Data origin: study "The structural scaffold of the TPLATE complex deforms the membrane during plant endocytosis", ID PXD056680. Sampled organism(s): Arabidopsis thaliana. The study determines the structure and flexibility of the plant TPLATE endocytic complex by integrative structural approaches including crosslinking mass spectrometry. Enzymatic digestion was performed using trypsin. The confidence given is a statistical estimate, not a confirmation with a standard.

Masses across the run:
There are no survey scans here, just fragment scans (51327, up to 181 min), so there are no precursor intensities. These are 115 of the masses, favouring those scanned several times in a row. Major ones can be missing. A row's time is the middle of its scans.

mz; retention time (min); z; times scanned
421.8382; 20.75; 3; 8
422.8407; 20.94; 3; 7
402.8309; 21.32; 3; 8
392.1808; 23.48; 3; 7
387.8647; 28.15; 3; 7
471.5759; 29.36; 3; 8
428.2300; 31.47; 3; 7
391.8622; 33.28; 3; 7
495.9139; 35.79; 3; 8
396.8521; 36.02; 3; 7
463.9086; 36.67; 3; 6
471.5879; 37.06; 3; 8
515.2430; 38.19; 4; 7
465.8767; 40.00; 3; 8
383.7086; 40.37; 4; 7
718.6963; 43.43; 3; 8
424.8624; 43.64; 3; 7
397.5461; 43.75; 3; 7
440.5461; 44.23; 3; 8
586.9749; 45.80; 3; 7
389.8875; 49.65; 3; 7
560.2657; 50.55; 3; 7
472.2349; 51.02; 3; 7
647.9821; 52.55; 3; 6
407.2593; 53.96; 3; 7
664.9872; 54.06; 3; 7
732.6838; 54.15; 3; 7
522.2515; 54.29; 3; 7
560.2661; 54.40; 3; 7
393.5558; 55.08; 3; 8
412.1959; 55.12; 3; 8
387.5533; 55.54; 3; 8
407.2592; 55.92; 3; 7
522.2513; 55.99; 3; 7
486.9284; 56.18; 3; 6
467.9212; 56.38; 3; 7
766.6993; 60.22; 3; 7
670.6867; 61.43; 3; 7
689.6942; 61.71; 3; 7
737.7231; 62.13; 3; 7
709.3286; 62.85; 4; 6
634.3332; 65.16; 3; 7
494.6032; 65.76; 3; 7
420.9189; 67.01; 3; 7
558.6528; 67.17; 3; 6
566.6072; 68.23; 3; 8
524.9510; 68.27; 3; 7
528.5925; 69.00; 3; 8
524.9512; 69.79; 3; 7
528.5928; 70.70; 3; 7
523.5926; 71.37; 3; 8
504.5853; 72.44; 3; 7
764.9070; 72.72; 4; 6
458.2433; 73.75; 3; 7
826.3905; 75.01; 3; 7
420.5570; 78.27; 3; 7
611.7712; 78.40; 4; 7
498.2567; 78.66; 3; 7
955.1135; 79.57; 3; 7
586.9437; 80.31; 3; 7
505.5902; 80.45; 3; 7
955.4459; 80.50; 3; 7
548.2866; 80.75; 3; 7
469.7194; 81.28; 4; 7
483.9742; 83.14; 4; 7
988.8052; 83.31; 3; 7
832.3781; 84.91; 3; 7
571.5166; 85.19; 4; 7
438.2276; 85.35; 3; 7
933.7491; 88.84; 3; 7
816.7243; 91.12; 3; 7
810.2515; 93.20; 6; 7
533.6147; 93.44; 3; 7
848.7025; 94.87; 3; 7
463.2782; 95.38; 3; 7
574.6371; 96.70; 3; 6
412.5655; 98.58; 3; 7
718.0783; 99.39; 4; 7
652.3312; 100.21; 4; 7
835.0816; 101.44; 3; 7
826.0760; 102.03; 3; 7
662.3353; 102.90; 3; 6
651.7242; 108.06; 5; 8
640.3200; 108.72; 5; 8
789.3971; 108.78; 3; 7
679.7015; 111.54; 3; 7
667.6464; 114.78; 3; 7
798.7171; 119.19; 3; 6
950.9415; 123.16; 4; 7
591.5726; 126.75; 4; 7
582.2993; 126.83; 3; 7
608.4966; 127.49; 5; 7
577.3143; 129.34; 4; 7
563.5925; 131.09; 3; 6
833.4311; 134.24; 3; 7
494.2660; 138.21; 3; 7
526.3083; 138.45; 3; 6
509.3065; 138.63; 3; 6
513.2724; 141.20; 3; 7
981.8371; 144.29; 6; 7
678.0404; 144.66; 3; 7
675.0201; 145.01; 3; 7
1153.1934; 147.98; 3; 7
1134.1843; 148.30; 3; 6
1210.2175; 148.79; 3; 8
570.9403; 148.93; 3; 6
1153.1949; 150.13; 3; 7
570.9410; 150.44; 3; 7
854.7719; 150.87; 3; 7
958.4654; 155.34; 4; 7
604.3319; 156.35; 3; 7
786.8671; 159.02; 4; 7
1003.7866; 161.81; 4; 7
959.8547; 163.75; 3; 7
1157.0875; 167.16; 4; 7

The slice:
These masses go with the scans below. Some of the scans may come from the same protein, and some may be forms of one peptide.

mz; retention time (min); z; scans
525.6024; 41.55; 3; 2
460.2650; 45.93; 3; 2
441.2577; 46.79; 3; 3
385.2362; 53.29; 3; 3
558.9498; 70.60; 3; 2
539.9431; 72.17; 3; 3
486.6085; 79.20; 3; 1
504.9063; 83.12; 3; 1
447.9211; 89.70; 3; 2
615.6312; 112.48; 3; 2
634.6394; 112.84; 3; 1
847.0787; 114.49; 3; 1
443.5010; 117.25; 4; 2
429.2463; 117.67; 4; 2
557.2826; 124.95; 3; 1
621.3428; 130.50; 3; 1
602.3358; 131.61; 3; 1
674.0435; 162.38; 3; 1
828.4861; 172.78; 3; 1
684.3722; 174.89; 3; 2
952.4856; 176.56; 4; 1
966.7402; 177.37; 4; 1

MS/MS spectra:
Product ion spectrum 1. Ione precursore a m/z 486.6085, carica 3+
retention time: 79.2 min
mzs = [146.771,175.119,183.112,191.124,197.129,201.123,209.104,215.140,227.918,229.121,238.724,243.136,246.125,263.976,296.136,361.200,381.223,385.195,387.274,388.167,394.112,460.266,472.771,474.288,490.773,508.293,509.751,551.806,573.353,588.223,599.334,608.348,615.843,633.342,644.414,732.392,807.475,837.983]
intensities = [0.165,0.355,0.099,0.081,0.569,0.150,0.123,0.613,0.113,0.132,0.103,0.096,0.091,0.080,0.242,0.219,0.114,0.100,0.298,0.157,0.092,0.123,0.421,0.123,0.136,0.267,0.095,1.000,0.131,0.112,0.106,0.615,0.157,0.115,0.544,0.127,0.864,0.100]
Sequence: EILSAHYGSLIVR
Match probability: 99%
Also possible: none
From: hypothetical protein (AT9943_LOCUS8958, A0A7G2ECI9)
Fragment matches: y1 (175.119) | y3 (387.274) | y6 (644.414) | y7 (807.475) | y8(2+) (472.771) | y9(2+) (508.293) | y10(2+) (551.806) | y11(2+) (608.348) | b2 (243.136) | b6-H2O (633.342) | a2 (215.140) | int(LS-H2O) (183.112) | int(LS) (201.123) | int(AH) (209.104) | int(SAH) (296.136)

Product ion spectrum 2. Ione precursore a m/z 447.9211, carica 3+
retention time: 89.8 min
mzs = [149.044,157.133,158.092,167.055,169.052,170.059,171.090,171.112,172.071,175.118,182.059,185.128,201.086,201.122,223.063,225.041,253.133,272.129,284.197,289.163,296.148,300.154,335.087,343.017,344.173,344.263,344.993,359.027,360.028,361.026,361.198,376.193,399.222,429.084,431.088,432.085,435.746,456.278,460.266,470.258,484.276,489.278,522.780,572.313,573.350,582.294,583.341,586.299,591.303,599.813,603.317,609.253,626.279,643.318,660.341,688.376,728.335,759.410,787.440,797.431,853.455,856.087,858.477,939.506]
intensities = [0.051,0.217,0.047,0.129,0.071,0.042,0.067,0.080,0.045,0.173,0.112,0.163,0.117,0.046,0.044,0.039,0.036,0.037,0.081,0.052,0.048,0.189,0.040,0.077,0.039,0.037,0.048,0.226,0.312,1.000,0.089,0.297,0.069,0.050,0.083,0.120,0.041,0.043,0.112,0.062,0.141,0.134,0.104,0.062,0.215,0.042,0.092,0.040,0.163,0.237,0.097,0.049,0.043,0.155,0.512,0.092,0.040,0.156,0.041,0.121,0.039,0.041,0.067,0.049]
Sequence: ALVAEVVGNLSNR
Match probability: 99%
Also possible: none
From: DExH-box ATP-dependent RNA helicase DExH12 (BRR2A, Q9SYP1)
Fragment matches: y1 (175.118) | y2 (289.163) | y3 (376.193) | y4 (489.278) | y5 (603.317) | y6 (660.341) | y7 (759.410) | y8 (858.477) | b2 (185.128) | b3 (284.197) | b5 (484.276) | b6 (583.341) | y1-NH3 (158.092) | y5-NH3 (586.299) | y6-NH3 (643.318) | a2 (157.133) | a5 (456.278) | int(VAE) (300.154) | int(VAEV) (399.222)

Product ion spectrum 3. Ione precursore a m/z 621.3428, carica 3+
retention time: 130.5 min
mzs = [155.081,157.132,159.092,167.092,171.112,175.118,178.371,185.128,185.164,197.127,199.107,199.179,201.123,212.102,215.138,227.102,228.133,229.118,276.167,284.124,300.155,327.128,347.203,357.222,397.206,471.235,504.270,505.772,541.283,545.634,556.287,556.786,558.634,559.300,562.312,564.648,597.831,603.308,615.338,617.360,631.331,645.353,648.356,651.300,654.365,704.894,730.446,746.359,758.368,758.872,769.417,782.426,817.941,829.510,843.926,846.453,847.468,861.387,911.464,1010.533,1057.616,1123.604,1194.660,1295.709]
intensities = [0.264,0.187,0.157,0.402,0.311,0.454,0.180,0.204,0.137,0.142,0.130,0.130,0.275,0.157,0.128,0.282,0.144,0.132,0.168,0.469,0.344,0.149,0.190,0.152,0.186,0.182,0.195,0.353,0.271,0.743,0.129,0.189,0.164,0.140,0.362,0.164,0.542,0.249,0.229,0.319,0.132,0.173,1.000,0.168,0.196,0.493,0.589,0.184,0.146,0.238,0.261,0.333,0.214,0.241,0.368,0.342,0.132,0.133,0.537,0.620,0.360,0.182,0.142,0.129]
Sequence: GLGPELTAIVEQLH[Carbamidomethyl]ATR
Match probability: 90%
Also possible: none
From: DExH-box ATP-dependent RNA helicase DExH12 (BRR2A, Q9SYP1)
Fragment matches: y1 (175.118) | y2 (276.167) | y3 (347.203) | y4 (541.283) | y5 (654.365) | y6 (782.426) | y7 (911.464) | y8 (1010.533) | y8(2+) (505.772) | y9 (1123.604) | y9(2+) (562.312) | y10 (1194.660) | y10(2+) (597.831) | y11 (1295.709) | y11(2+) (648.356) | y12(2+) (704.894) | y13(2+) (769.417) | y14(2+) (817.941) | y14(3+) (545.634) | y15(2+) (846.453) | b2 (171.112) | b3 (228.133) | precursor-H2O(3+) (615.338) | int(GP) (155.081) | int(AI-CO) (157.132) | int(AI) (185.128) | int(LT-H2O) (197.127) | int(PE-CO) (199.107) | int(VE-CO) (201.123) | int(LT) (215.138) | int(PE) (227.102) | int(VE) (229.118) | int(GPE) (284.124) | int(LGPE) (397.206)

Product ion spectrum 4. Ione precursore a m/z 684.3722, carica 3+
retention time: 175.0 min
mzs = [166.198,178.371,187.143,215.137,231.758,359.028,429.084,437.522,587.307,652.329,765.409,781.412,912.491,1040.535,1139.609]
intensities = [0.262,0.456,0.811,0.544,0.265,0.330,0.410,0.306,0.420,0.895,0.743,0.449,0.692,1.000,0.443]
Sequence: TIADVVEALVGAFLVDSGFK
Match probability: 90%
Also possible: none
From: Dicer-like protein 4 (DCL4, P84634)
Fragment matches: y6 (652.329) | y7 (765.409) | y10 (1040.535) | b2 (215.137) | b9 (912.491) | b12 (1139.609) | b8-H2O (781.412) | a2 (187.143)

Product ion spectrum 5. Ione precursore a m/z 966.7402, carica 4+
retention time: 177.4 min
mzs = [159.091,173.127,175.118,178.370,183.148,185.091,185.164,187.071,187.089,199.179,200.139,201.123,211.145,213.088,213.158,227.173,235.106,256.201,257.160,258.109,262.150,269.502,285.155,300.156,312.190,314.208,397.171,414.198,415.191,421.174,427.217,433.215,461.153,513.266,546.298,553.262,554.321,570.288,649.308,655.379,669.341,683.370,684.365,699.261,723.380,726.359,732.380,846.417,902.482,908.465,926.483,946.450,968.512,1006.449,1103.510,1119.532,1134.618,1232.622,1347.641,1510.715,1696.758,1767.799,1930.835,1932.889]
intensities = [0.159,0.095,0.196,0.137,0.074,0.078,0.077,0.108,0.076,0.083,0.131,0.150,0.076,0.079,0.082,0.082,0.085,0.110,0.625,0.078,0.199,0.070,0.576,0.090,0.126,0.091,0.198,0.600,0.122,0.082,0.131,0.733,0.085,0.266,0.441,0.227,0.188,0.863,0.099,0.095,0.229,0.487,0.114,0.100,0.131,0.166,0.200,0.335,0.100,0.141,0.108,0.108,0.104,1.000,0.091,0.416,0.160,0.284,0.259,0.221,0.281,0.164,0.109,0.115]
Sequence: [Carbamidomethyl]-NLEVGIPTLLEDGISLLVYAGEYDLIC[Carbamidomethyl]NWLGNSR
Match probability: 70%
Also possible: none
From: Serine carboxypeptidase-like 49 (SCPL49, P32826), if the peptide is right
Fragment matches: y1 (175.118) | y2 (262.150) | y4 (433.215) | y5 (546.298) | y6 (732.380) | y7 (846.417) | y8 (1006.449) | y9 (1119.532) | y10 (1232.622) | y11 (1347.641) | y12 (1510.715) | y14 (1696.758) | y15 (1767.799) | b2 (285.155) | b3 (414.198) | b4 (513.266) | b5 (570.288) | b6 (683.370) | b3-NH3 (397.171) | b5-NH3 (553.262) | a2 (257.160) | a6 (655.379) | int(IS-CO) (173.127) | int(IP-CO) (183.148) | int(LV-CO) (185.164) | int(GE) (187.071) | int(LL-CO) (199.179) | int(IS) (201.123) | int(IP) (211.145) | int(LV) (213.158) | int(LL) (227.173) | int(YA) (235.106) | int(AGE) (258.109) | int(IPT) (312.190) | int(ISL) (314.208) | int(PTLLE) (554.321) | int(PTLLED) (669.341) | Imm-W (159.091)

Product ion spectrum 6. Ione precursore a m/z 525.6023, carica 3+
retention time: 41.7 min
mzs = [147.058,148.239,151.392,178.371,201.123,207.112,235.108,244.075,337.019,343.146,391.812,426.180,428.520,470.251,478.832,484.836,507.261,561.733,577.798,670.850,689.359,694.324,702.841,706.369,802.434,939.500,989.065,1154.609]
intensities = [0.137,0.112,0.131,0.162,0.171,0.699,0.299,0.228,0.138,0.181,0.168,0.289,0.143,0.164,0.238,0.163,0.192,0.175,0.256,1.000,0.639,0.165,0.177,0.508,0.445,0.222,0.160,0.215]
Sequence: YASVNTHLGIEQSR
Match probability: 90%
Also possible: none
From: Casein kinase 1-like protein 10 (CKL10, Q9LW62) (or a close relative)
Fragment matches: y6 (689.359) | y7 (802.434) | y8 (939.500) | y8(2+) (470.251) | y10(2+) (577.798) | y12(2+) (670.850) | y13(2+) (706.369) | b2 (235.108) | a2 (207.112)

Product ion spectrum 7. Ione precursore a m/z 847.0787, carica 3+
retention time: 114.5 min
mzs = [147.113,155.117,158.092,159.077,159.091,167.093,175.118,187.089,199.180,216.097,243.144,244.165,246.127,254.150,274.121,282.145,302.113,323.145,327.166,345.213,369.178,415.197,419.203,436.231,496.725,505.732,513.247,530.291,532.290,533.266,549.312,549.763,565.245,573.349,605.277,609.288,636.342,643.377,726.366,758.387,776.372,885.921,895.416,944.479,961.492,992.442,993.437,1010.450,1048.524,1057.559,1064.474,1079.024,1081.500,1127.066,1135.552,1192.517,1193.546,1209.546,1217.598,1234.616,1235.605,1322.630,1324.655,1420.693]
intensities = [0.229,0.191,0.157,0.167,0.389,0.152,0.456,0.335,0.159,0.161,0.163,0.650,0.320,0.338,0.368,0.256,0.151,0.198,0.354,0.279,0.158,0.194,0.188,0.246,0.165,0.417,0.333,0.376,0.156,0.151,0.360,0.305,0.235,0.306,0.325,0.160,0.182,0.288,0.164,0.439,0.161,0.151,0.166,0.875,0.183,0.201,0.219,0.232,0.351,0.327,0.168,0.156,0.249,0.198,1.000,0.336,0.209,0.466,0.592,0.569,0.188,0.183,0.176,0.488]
Sequence: QGHLLSGSDDAQIC[Carbamidomethyl]LWDINATPK
Match probability: 99%
Also possible: none
From: Histone-binding protein MSI1 (MSI1, O22467)
Fragment matches: y1 (147.113) | y2 (244.165) | y3 (345.213) | y5 (530.291) | y6 (643.377) | y8 (944.479) | y9 (1057.559) | y10 (1217.598) | b3 (323.145) | b4 (436.231) | b5 (549.312) | b6 (636.342) | b9 (895.416) | b10 (1010.450) | b10(2+) (505.732) | b11 (1081.500) | b12 (1209.546) | b12(2+) (605.277) | b13 (1322.630) | b4-NH3 (419.203) | b5-NH3 (532.290) | b10-H2O (992.442) | b10-NH3 (993.437) | b10-H2O(2+) (496.725) | b11-NH3 (1064.474) | b12-NH3 (1192.517) | a2 (158.092) | int(IC[Carbamidomethyl]-CO) (246.127) | int(IC[Carbamidomethyl]) (274.121) | int(WD) (302.113) | int(LWD) (415.197) | Imm-W (159.091)

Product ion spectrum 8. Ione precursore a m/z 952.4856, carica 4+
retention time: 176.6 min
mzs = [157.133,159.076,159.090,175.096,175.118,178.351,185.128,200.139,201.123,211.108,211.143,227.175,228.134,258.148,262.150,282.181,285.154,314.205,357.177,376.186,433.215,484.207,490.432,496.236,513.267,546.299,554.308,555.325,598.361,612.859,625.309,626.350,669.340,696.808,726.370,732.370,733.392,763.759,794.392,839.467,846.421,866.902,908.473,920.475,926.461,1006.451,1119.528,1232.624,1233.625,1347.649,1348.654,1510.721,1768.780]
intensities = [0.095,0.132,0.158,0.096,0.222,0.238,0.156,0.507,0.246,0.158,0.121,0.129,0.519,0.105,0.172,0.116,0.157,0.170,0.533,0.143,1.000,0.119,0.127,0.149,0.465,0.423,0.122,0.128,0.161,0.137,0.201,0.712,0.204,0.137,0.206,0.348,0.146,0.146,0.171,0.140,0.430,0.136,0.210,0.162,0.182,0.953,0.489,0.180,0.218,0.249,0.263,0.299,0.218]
Sequence: NLEVGIPTLLEDGISLLVYAGEYDLIC[Carbamidomethyl]NWLGNSR
Match probability: 90%
Also possible: none
From: Serine carboxypeptidase-like 49 (SCPL49, P32826)
Fragment matches: y1 (175.118) | y2 (262.150) | y4 (433.215) | y5 (546.299) | y6 (732.370) | y7 (846.421) | y8 (1006.451) | y9 (1119.528) | y10 (1232.624) | y11 (1347.649) | y12 (1510.721) | b2 (228.134) | b3 (357.177) | b5 (513.267) | b6 (626.350) | b2-NH3 (211.108) | b5-NH3 (496.236) | a2 (200.139) | int(IS) (201.123) | int(IP) (211.143) | int(LL) (227.175) | int(LGN) (285.154) | int(ISL) (314.205) | int(PTLLED) (669.340) | Imm-W (159.090) | y10+i (1233.625) | y11+i (1348.654)

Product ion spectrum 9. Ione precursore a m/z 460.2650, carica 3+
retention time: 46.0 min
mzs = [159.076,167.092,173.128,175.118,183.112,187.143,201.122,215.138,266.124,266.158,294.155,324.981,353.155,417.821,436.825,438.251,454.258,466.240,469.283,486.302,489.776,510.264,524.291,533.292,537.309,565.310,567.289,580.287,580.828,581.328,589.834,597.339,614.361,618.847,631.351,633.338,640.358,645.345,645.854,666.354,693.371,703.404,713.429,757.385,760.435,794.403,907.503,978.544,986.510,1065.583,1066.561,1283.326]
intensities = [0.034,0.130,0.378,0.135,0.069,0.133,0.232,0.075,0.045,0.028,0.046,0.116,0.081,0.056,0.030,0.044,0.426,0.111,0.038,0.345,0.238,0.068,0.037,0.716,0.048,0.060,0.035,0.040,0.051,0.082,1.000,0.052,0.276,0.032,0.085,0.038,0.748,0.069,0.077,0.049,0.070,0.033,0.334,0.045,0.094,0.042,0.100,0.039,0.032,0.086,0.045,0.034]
Sequence: VTLSAH[Carbamidomethyl]VQPITR
Match probability: 90%
Also possible: none
From: DExH-box ATP-dependent RNA helicase DExH12 (BRR2A, Q9SYP1)
Fragment matches: y1 (175.118) | y4 (486.302) | y5 (614.361) | y6 (713.429) | y7 (907.503) | y7(2+) (454.258) | y8 (978.544) | y8(2+) (489.776) | y9 (1065.583) | y9(2+) (533.292) | y10(2+) (589.834) | y11(2+) (640.358) | b2 (201.122) | b6 (666.354) | y5-NH3 (597.339) | y9-H2O(2+) (524.291) | y10-H2O(2+) (580.828) | y11-H2O(2+) (631.351) | b2-H2O (183.112) | a2 (173.128) | int(SA) (159.076) | int(TL-CO) (187.143) | int(TL) (215.138) | int(AH[Carbamidomethyl]) (266.124) | int(H[Carbamidomethyl]V-CO) (266.158) | int(H[Carbamidomethyl]V) (294.155) | int(SAH[Carbamidomethyl]) (353.155) | int(LSAH[Carbamidomethyl]) (466.240)

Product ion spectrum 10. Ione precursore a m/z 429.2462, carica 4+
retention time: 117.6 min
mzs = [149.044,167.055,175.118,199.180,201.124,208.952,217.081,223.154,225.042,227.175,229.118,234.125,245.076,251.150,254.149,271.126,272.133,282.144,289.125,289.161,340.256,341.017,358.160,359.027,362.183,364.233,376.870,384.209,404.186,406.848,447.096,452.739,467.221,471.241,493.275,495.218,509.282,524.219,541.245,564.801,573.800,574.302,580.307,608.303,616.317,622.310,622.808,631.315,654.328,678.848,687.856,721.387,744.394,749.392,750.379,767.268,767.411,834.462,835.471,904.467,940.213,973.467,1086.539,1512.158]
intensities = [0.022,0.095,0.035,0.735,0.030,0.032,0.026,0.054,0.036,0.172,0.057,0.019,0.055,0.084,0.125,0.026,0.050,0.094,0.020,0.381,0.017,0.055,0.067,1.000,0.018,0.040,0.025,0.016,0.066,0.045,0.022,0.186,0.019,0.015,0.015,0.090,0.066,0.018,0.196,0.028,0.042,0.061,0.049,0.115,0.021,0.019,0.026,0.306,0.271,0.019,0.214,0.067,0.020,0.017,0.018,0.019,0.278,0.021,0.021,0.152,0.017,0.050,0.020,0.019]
Sequence: LLIIDEIHLLHDNR
Match probability: 99%
Also possible: none
From: DExH-box ATP-dependent RNA helicase DExH12 (BRR2A, Q9SYP1)
Fragment matches: y1 (175.118) | y2 (289.161) | y3 (404.186) | y4 (541.245) | y4(2+) (271.126) | y5 (654.328) | y6 (767.411) | y6(2+) (384.209) | y7 (904.467) | y7(2+) (452.739) | y8(2+) (509.282) | y9(2+) (573.800) | y10(2+) (631.315) | y11(2+) (687.856) | y12(2+) (744.394) | b2 (227.175) | b3 (340.256) | y2-NH3 (272.133) | y4-NH3 (524.219) | y6-NH3 (750.379) | y9-H2O(2+) (564.801) | y10-H2O(2+) (622.310) | y10-NH3(2+) (622.808) | y11-H2O(2+) (678.848) | a2 (199.180) | int(ID-CO) (201.124) | int(DE-CO) (217.081) | int(IH-CO) (223.154) | int(ID) (229.118) | int(DE) (245.076) | int(IH) (251.150) | int(IDE) (358.160) | int(IHL) (364.233) | int(IIDE) (471.241) | int(EIHL) (493.275) | int(DEIH) (495.218)

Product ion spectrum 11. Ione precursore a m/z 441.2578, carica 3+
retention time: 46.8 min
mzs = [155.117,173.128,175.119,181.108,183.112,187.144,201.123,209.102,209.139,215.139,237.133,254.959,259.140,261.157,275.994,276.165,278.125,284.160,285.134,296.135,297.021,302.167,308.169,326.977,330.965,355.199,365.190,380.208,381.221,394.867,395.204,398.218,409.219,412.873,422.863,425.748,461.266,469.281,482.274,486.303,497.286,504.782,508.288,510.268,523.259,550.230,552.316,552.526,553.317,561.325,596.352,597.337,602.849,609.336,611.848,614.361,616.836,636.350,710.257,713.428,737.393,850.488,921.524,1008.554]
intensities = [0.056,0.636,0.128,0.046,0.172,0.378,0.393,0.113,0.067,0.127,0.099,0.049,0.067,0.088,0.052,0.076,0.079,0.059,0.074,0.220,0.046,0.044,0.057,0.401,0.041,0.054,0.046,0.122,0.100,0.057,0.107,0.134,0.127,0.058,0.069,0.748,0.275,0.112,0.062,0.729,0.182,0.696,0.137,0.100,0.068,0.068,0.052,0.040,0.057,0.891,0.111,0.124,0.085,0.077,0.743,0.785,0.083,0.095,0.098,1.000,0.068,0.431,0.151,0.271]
Against scan 9, this peptide measures about 57.02 Da lighter. The peaks in common include scan 9's b2, y1, y4, y5 and y6. Shifted by that mass, divided by the ion's charge: scan 9's b6 to 609.336, y7 to 850.488, y7(2+) to 425.748, y8 to 921.524, y8(2+) to 461.266.
Sequence: VTLSAHVQPITR
Match probability: 99%
Also possible: none
From: DExH-box ATP-dependent RNA helicase DExH12 (BRR2A, Q9SYP1)
Fragment matches: y1 (175.119) | y2 (276.165) | y4 (486.303) | y5 (614.361) | y6 (713.428) | y7 (850.488) | y7(2+) (425.748) | y8 (921.524) | y8(2+) (461.266) | y9 (1008.554) | y9(2+) (504.782) | y10(2+) (561.325) | y11(2+) (611.848) | b2 (201.123) | b6 (609.336) | y2-NH3 (259.140) | y4-NH3 (469.281) | y5-H2O (596.352) | y5-NH3 (597.337) | y10-H2O(2+) (552.316) | b2-H2O (183.112) | a2 (173.128) | int(AH-CO) (181.108) | int(TL-CO) (187.144) | int(AH) (209.102) | int(HV-CO) (209.139) | int(TL) (215.139) | int(HV) (237.133) | int(SAH-H2O) (278.125) | int(SAH) (296.135) | int(AHV) (308.169) | int(HVQ) (365.190) | int(SAHV) (395.204) | int(LSAH) (409.219)
Looks chimeric with: HFLVIC[Carbamidomethyl]C[Carbamidomethyl]ENK (3+, m/z 440.55): y2 (261.157) | b2 (285.134) | b3 (398.218) | b4 (497.286) | y4 (550.230) | y5 (710.257)

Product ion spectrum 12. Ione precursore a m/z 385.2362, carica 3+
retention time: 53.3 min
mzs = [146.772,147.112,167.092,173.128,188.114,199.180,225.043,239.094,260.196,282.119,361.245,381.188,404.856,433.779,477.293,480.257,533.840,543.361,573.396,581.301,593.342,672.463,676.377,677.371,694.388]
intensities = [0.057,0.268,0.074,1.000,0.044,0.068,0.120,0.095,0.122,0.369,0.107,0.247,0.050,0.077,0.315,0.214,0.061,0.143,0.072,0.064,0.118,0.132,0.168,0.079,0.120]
Sequence: SISH[Carbamidomethyl]VVITLK
Match probability: 90%
Also possible: none
From: RuvB-like protein 1 (RIN1, Q9FMR9)
Fragment matches: y1 (147.112) | y2 (260.196) | y3 (361.245) | y5 (573.396) | y6 (672.463) | y7(2+) (433.779) | y8(2+) (477.293) | y9(2+) (533.840) | b5 (581.301) | a2 (173.128) | int(SH[Carbamidomethyl]) (282.119) | int(SH[Carbamidomethyl]V) (381.188) | int(SH[Carbamidomethyl]VV) (480.257)

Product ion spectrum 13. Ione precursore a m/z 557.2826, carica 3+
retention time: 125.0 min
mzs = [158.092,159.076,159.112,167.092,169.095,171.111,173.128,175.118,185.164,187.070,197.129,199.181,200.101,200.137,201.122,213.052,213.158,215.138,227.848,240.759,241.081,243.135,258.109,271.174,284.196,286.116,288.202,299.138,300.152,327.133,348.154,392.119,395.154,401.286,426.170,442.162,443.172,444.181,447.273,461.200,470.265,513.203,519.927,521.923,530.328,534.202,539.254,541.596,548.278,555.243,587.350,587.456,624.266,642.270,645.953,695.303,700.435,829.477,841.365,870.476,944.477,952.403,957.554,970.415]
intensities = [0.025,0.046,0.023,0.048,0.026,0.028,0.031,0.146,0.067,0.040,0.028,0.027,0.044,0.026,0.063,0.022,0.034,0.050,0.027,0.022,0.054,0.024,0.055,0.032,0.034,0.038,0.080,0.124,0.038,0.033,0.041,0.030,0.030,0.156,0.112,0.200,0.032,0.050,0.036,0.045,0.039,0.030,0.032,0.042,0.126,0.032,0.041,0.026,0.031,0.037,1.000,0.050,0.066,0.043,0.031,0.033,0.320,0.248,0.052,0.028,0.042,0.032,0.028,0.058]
Sequence: YYDLSAQELGELIR
Match probability: 90%
Also possible: none
From: DExH-box ATP-dependent RNA helicase DExH12 (BRR2A, Q9SYP1)
Fragment matches: y1 (175.118) | y2 (288.202) | y3 (401.286) | y4 (530.328) | y5 (587.350) | y6 (700.435) | y7 (829.477) | b2 (327.133) | b3 (442.162) | b4 (555.243) | b5 (642.270) | b7 (841.365) | b8 (970.415) | y1-NH3 (158.092) | y2-NH3 (271.174) | y8-H2O(2+) (470.265) | b5-H2O (624.266) | b6-H2O (695.303) | b8-H2O (952.403) | a2 (299.138) | int(SA) (159.076) | int(LG) (171.111) | int(LS-CO) (173.128) | int(GE) (187.070) | int(AQ) (200.101) | int(LS) (201.122) | int(EL-CO) (215.138) | int(EL) (243.135) | int(QE) (258.109) | int(ELG) (300.152)

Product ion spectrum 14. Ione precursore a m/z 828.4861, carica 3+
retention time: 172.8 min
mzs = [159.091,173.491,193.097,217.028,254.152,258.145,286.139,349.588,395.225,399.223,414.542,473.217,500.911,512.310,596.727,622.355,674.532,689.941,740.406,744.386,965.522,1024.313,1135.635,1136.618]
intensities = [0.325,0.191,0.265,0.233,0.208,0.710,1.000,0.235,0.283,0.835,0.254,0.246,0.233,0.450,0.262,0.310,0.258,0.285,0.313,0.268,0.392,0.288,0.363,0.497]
Sequence: [Carbamidomethyl]-DLLLLDVVPLSLGIETLGAVFTK
Match probability: 35%
Also possible: none
From: Heat shock 70 kDa protein 9, mitochondrial (HSP70-9, Q8GUM2), if the peptide is right
Fragment matches: y3 (395.225) | y6 (622.355) | y9 (965.522) | y11 (1135.635) | b2 (286.139) | b3 (399.223) | b4 (512.310) | b6 (740.406) | a2 (258.145)

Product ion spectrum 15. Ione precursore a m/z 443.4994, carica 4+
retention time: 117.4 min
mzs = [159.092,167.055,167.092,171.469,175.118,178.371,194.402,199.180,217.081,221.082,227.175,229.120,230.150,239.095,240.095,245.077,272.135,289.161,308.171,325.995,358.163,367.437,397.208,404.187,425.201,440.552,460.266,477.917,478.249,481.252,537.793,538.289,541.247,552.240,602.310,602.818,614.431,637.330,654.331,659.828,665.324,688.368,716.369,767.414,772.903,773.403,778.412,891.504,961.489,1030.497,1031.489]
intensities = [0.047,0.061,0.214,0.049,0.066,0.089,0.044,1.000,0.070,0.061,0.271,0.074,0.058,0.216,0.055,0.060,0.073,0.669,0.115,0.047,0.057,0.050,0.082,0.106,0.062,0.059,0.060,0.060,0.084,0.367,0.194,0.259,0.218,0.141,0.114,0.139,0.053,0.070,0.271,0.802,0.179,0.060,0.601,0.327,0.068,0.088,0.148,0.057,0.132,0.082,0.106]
Against scan 10, this peptide measures about 57.01 Da heavier. The peaks in common include scan 10's b2, y1, y2, y3, y4, y5 and y6. Moved by the same mass, divided by the ion's charge: that scan's y7 to 961.489, y7(2+) to 481.252, y8(2+) to 537.793, y9(2+) to 602.310, y10(2+) to 659.828.
Sequence: LLIIDEIH[Carbamidomethyl]LLHDNR
Match probability: 90%
Also possible: none
From: DExH-box ATP-dependent RNA helicase DExH12 (BRR2A, Q9SYP1)
Fragment matches: y1 (175.118) | y2 (289.161) | y3 (404.187) | y4 (541.247) | y5 (654.331) | y6 (767.414) | y7 (961.489) | y7(2+) (481.252) | y8(2+) (537.793) | y9(2+) (602.310) | y10(2+) (659.828) | y11(2+) (716.369) | y11(3+) (477.917) | b2 (227.175) | y2-NH3 (272.135) | a2 (199.180) | int(DE-CO) (217.081) | int(ID) (229.120) | int(DE) (245.077) | int(IH[Carbamidomethyl]) (308.171) | int(DEIH[Carbamidomethyl]) (552.240) | y11(3+)+i (478.249)

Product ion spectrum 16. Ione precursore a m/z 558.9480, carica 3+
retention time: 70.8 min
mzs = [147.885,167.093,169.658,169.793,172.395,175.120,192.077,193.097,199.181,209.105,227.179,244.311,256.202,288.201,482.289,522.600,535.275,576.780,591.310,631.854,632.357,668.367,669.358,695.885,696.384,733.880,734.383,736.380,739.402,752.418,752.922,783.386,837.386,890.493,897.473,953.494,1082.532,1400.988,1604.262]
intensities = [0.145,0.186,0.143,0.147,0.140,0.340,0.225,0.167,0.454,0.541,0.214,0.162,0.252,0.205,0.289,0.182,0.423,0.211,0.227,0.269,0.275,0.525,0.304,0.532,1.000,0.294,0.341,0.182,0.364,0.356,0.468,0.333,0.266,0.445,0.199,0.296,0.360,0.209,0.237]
Sequence: AHEGVVEDVAWH[Carbamidomethyl]LR
Match probability: 90%
Also possible: none
From: Histone-binding protein MSI1 (MSI1, O22467)
Fragment matches: y1 (175.120) | y2 (288.201) | y3 (482.289) | y4 (668.367) | y5 (739.402) | y7 (953.494) | y8 (1082.532) | y9(2+) (591.310) | y11(2+) (669.358) | y12(2+) (733.880) | y13(3+) (535.275) | b2 (209.105) | b8 (837.386) | y12(2+)+i (734.383)

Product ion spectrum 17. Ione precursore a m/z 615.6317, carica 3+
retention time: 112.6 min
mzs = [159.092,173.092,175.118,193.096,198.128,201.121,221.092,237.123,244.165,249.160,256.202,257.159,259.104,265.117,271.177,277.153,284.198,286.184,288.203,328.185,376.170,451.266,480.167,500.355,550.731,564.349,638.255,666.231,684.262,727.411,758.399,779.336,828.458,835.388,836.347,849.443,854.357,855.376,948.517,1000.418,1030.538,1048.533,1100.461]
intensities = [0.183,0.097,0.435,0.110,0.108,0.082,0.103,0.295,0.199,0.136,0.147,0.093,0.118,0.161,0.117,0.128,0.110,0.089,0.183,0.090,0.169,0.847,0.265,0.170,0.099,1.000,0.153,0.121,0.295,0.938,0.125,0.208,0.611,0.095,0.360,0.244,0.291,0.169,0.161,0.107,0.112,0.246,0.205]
Sequence: EAC[Carbamidomethyl]HWLGYTYLYIR
Match probability: 99%
Also possible: none
From: DExH-box ATP-dependent RNA helicase DExH12 (BRR2A, Q9SYP1)
Fragment matches: y1 (175.118) | y2 (288.203) | y3 (451.266) | y4 (564.349) | y5 (727.411) | y6 (828.458) | y8 (1048.533) | b7 (854.357) | b12(2+) (779.336) | y2-NH3 (271.177) | y8-H2O (1030.538) | b4-H2O (480.167) | b7-H2O (836.347) | b9-H2O (1100.461) | b9-H2O(2+) (550.731) | a2 (173.092) | int(GY-CO) (193.096) | int(GY) (221.092) | int(YT-CO) (237.123) | int(YL-CO) (249.160) | int(YT) (265.117) | int(YL) (277.153) | Imm-W (159.092)

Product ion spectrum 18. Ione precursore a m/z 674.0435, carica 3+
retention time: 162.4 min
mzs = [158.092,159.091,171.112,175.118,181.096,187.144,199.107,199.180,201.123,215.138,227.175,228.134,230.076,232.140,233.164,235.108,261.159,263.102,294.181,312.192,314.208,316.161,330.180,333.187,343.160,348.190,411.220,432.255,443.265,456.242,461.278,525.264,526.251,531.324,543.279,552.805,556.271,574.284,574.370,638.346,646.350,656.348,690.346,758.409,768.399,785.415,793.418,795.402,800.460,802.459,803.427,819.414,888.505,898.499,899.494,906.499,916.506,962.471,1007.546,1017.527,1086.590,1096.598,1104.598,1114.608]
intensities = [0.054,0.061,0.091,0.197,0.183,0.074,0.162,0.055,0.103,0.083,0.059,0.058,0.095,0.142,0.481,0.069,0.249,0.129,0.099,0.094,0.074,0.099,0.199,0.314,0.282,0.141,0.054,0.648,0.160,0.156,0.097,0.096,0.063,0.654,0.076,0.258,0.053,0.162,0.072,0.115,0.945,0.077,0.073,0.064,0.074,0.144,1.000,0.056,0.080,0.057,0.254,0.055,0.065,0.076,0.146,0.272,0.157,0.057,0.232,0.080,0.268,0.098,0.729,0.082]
Sequence: LFSLINDLPTLFDVVTGR
Match probability: 99%
Also possible: none
From: PHD finger protein ALFIN-LIKE 2 (AL2, Q9SRM4)
Fragment matches: y1 (175.118) | y2 (232.140) | y3 (333.187) | y4 (432.255) | y5 (531.324) | y6 (646.350) | y7 (793.418) | y8 (906.499) | y9 (1007.546) | y10 (1104.598) | y10(2+) (552.805) | b2 (261.159) | b3 (348.190) | b4 (461.278) | b7 (803.427) | b8 (916.506) | b10 (1114.608) | y1-NH3 (158.092) | y3-NH3 (316.161) | y10-H2O (1086.590) | b3-H2O (330.180) | b4-H2O (443.265) | b7-H2O (785.415) | b8-H2O (898.499) | b10-H2O (1096.598) | a2 (233.164) | int(PT-CO) (171.112) | int(PT-H2O) (181.096) | int(TL-CO) (187.144) | int(PT) (199.107) | int(LI-CO) (199.180) | int(SL) (201.123) | int(TL) (215.138) | int(LI) (227.175) | int(IN) (228.134) | int(ND) (230.076) | int(FS) (235.108) | int(FD) (263.102) | int(LPT-H2O) (294.181) | int(LPT) (312.192) | int(SLI) (314.208) | int(IND) (343.160) | int(LIND) (456.242) | int(PTLFD) (574.284)

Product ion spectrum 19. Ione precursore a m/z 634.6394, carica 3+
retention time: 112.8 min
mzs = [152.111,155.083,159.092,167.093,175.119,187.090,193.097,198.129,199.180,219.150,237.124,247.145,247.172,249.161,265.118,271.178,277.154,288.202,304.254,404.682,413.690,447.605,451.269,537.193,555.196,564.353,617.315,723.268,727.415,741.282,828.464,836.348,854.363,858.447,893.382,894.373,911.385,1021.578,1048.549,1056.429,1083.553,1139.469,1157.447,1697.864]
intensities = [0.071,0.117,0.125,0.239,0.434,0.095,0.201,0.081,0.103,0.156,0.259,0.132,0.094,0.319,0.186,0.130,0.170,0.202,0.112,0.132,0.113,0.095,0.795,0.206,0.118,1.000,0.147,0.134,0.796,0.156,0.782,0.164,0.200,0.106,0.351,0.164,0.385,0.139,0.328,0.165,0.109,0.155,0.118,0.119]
Relative to scan 17, the neutral mass is about 57.02 Da heavier. The peaks in common include scan 17's y1, y2, y3, y4, y5, y6 and y8. Shifted by that mass: scan 17's b7 to 911.385.
Sequence: EAC[Carbamidomethyl]H[Carbamidomethyl]WLGYTYLYIR
Match probability: 50%
Also possible: [Carbamidomethyl]-EAC[Carbamidomethyl]HWLGYTYLYIR (confidence 10%); E[Carbamidomethyl]AC[Carbamidomethyl]HWLGYTYLYIR (confidence 10%)
The fragments leave the site open.
From: DExH-box ATP-dependent RNA helicase DExH12 (BRR2A, Q9SYP1), if the peptide is right
Fragment matches (first sequence): y1 (175.119) | y2 (288.202) | y3 (451.269) | y4 (564.353) | y5 (727.415) | y6 (828.464) | y8 (1048.549) | b4 (555.196) | b5 (741.282) | b6 (854.363) | b7 (911.385) | y2-NH3 (271.178) | b4-H2O (537.193) | b5-H2O (723.268) | b6-H2O (836.348) | b7-H2O (893.382) | b8-H2O (1056.429) | int(YT-CO) (237.124) | int(YL-CO) (249.161) | int(YT) (265.118) | int(YL) (277.154) | Imm-W (159.092)

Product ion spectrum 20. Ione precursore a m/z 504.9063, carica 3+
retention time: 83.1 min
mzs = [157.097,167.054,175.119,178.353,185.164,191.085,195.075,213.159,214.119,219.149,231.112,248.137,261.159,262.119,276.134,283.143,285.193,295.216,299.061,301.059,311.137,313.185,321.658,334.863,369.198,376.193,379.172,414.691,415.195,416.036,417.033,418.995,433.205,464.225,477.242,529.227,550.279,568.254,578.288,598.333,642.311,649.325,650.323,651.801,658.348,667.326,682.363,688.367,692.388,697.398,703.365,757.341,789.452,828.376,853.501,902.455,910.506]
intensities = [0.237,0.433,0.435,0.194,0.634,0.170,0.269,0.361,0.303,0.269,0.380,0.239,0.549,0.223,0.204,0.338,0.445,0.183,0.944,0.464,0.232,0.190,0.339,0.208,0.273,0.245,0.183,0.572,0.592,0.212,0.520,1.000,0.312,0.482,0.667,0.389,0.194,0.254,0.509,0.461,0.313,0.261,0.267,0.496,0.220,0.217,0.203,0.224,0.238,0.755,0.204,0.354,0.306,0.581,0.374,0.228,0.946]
Sequence: QFYFVADIC[Carbamidomethyl]HGR
Match probability: 99%
Also possible: none
From: Dicer-like protein 4 (DCL4, P84634)
Fragment matches: y1 (175.119) | y3 (369.198) | y4 (529.227) | y5 (642.311) | y5(2+) (321.658) | y6 (757.341) | y6(2+) (379.172) | y7 (828.376) | y7(2+) (414.691) | y8(2+) (464.225) | b2 (276.134) | b4-H2O (568.254) | b5-H2O (667.326) | a2 (248.137) | int(FVAD) (433.205) | y7(2+)+i (415.195)

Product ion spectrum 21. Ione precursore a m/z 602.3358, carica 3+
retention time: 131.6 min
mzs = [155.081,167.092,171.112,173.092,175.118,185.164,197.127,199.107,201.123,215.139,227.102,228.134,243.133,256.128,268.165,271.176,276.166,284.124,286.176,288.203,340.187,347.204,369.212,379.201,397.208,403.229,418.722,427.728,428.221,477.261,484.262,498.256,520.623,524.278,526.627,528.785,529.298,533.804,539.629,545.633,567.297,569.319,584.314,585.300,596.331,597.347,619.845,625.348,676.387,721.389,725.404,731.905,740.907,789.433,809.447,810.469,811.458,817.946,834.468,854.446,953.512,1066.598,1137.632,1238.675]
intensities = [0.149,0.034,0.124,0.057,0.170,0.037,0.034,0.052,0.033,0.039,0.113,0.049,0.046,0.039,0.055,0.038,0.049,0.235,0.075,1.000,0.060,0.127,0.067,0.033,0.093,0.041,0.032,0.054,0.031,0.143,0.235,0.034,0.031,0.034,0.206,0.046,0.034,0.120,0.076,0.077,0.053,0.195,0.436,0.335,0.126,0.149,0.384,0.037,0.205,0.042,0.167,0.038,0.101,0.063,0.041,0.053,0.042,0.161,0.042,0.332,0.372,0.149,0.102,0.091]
Relative to scan 3, this peptide measures about 57.02 Da lighter. Recurring here: scan 3's b2, b3, y1, y2 and y3. Shifted by that mass: that scan's y4 to 484.262, y5 to 597.347, y6 to 725.404, y7 to 854.446, y8 to 953.512.
Sequence: GLGPELTAIVEQLHATR
Match probability: 99%
Also possible: none
From: DExH-box ATP-dependent RNA helicase DExH12 (BRR2A, Q9SYP1)
Fragment matches: y1 (175.118) | y2 (276.166) | y3 (347.204) | y4 (484.262) | y5 (597.347) | y6 (725.404) | y7 (854.446) | y7(2+) (427.728) | y8 (953.512) | y8(2+) (477.261) | y9 (1066.598) | y9(2+) (533.804) | y10 (1137.632) | y10(2+) (569.319) | y11 (1238.675) | y11(2+) (619.845) | y12(2+) (676.387) | y13(2+) (740.907) | y14(2+) (789.433) | y14(3+) (526.627) | y15(2+) (817.946) | y15(3+) (545.633) | b2 (171.112) | b3 (228.134) | y7-H2O(2+) (418.722) | y13-H2O(2+) (731.905) | b8-H2O (721.389) | b9-H2O (834.468) | precursor-H2O(3+) (596.331) | int(GP) (155.081) | int(TA) (173.092) | int(LT-H2O) (197.127) | int(PE-CO) (199.107) | int(LT) (215.139) | int(PE) (227.102) | int(EL) (243.133) | int(LGP) (268.165) | int(GPE) (284.124) | int(LTA) (286.176) | int(PEL) (340.187) | int(LGPE) (397.208)

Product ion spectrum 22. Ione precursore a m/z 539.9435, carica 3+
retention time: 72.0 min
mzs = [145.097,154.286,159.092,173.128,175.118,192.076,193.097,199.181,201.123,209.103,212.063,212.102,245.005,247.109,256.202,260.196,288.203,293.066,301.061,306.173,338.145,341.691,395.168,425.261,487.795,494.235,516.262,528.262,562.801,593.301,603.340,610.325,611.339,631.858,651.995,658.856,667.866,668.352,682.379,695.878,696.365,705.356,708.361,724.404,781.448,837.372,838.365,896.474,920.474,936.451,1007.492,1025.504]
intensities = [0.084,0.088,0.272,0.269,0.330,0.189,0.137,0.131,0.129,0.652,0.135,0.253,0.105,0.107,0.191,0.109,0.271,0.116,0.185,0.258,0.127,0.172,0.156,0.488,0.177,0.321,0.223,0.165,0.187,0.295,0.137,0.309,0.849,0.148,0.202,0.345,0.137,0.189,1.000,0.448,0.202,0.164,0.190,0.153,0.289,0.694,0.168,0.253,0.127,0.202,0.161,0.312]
Against scan 16, this peptide measures about 57.01 Da lighter. The peaks in common include scan 16's b2, b8, y1 and y2. Moved by the same mass, divided by the ion's charge: scan 16's y4 to 611.339, y5 to 682.379, y7 to 896.474, y8 to 1025.504, y9(2+) to 562.801.
Sequence: AHEGVVEDVAWHLR
Match probability: 99%
Also possible: none
From: Histone-binding protein MSI1 (MSI1, O22467)
Fragment matches: y1 (175.118) | y2 (288.203) | y3 (425.261) | y4 (611.339) | y4(2+) (306.173) | y5 (682.379) | y5(2+) (341.691) | y6 (781.448) | y7 (896.474) | y8 (1025.504) | y9(2+) (562.801) | y12(2+) (705.356) | y13(3+) (516.262) | b2 (209.103) | b3 (338.145) | b4 (395.168) | b5 (494.235) | b6 (593.301) | b8 (837.372) | b9 (936.451) | b10 (1007.492) | y12-H2O(2+) (696.365) | Imm-W (159.092)

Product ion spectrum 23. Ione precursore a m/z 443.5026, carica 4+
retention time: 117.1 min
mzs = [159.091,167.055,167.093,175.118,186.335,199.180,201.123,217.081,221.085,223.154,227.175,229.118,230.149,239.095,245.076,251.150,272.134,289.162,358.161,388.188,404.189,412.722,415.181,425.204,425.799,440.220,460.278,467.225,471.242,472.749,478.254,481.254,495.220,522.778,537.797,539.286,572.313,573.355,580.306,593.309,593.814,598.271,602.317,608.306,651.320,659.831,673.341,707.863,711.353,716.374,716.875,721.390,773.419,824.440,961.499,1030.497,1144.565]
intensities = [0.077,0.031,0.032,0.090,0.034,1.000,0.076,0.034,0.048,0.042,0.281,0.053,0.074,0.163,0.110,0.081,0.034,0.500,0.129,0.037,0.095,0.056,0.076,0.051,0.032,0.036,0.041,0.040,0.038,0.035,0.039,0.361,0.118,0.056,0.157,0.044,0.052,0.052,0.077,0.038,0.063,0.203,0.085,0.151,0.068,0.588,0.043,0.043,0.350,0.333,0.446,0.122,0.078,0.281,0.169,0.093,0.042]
The same precursor as scan 15 and at about the same time. A modification may sit on another residue here, which would move the fragments between the two sites. Recurring here: scan 15's y2, y3, y7, y7(2+), y8(2+), y9(2+), y10(2+) and y11(2+).
Sequence: LLIIDEIHLLH[Carbamidomethyl]DNR
Match probability: 90%
Also possible: none
From: DExH-box ATP-dependent RNA helicase DExH12 (BRR2A, Q9SYP1)
Fragment matches: y1 (175.118) | y2 (289.162) | y3 (404.189) | y4 (598.271) | y5 (711.353) | y6 (824.440) | y6(2+) (412.722) | y7 (961.499) | y7(2+) (481.254) | y8(2+) (537.797) | y9(2+) (602.317) | y10(2+) (659.831) | y10(3+) (440.220) | y11(2+) (716.374) | b2 (227.175) | y2-NH3 (272.134) | y9-H2O(2+) (593.309) | y10-NH3(2+) (651.320) | y11-NH3(2+) (707.863) | a2 (199.180) | int(ID-CO) (201.123) | int(DE-CO) (217.081) | int(IH-CO) (223.154) | int(ID) (229.118) | int(DE) (245.076) | int(IH) (251.150) | int(IDE) (358.161) | int(DEIH) (495.220) | y11(2+)+i (716.875)

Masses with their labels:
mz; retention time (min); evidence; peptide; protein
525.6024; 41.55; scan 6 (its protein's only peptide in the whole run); YASVNTHLGIEQSR; CKL10 (or a close relative) (rests on one peptide)
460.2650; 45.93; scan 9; VTLSAH[Carbamidomethyl]VQPITR; BRR2A
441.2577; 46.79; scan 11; VTLSAHVQPITR; BRR2A
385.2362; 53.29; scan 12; SISH[Carbamidomethyl]VVITLK; RIN1
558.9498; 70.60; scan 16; AHEGVVEDVAWH[Carbamidomethyl]LR; MSI1
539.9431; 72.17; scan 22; AHEGVVEDVAWHLR; MSI1
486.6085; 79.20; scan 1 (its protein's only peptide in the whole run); EILSAHYGSLIVR; hypothetical protein (A0A7G2ECI9) (rests on one peptide)
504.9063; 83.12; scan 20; QFYFVADIC[Carbamidomethyl]HGR; DCL4
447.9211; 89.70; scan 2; ALVAEVVGNLSNR; BRR2A
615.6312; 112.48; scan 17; EAC[Carbamidomethyl]HWLGYTYLYIR; BRR2A
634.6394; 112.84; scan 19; EAC[Carbamidomethyl]H[Carbamidomethyl]WLGYTYLYIR (uncertain); BRR2A, if the peptide is right
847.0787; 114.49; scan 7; QGHLLSGSDDAQIC[Carbamidomethyl]LWDINATPK; MSI1
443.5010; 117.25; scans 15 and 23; LLIIDEIH[Carbamidomethyl]LLHDNR; BRR2A
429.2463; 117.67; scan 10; LLIIDEIHLLHDNR; BRR2A
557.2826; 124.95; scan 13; YYDLSAQELGELIR; BRR2A
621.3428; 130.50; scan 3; GLGPELTAIVEQLH[Carbamidomethyl]ATR; BRR2A
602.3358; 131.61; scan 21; GLGPELTAIVEQLHATR; BRR2A
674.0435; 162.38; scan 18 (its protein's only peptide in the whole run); LFSLINDLPTLFDVVTGR; AL2 (rests on one peptide)
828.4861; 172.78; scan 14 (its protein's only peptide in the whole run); [Carbamidomethyl]-DLLLLDVVPLSLGIETLGAVFTK (only a guess); HSP70-9, if the peptide is right (rests on one peptide)
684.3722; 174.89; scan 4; TIADVVEALVGAFLVDSGFK; DCL4
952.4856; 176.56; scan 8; NLEVGIPTLLEDGISLLVYAGEYDLIC[Carbamidomethyl]NWLGNSR; SCPL49
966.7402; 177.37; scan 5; [Carbamidomethyl]-NLEVGIPTLLEDGISLLVYAGEYDLIC[Carbamidomethyl]NWLGNSR (uncertain); SCPL49, if the peptide is right

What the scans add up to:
- Scans 2, 3, 9, 10, 11, 13, 15, 17, 21 and 23: 6 peptides of DExH-box ATP-dependent RNA helicase DExH12 (BRR2A, Q9SYP1). These scans cover residues 365-381, 570-582, 635-648, 939-952, 1177-1190 and 1208-1219 of its 2171 residues. Scan 19 may belong here too.
- Scans 4 and 20: 2 peptides of Dicer-like protein 4 (DCL4, P84634). These scans cover residues 968-979 and 1234-1253 of its 1702 residues.
- Scans 7, 16 and 22: 2 peptides of Histone-binding protein MSI1 (MSI1, O22467). These scans cover residues 191-213 and 225-238 of its 424 residues.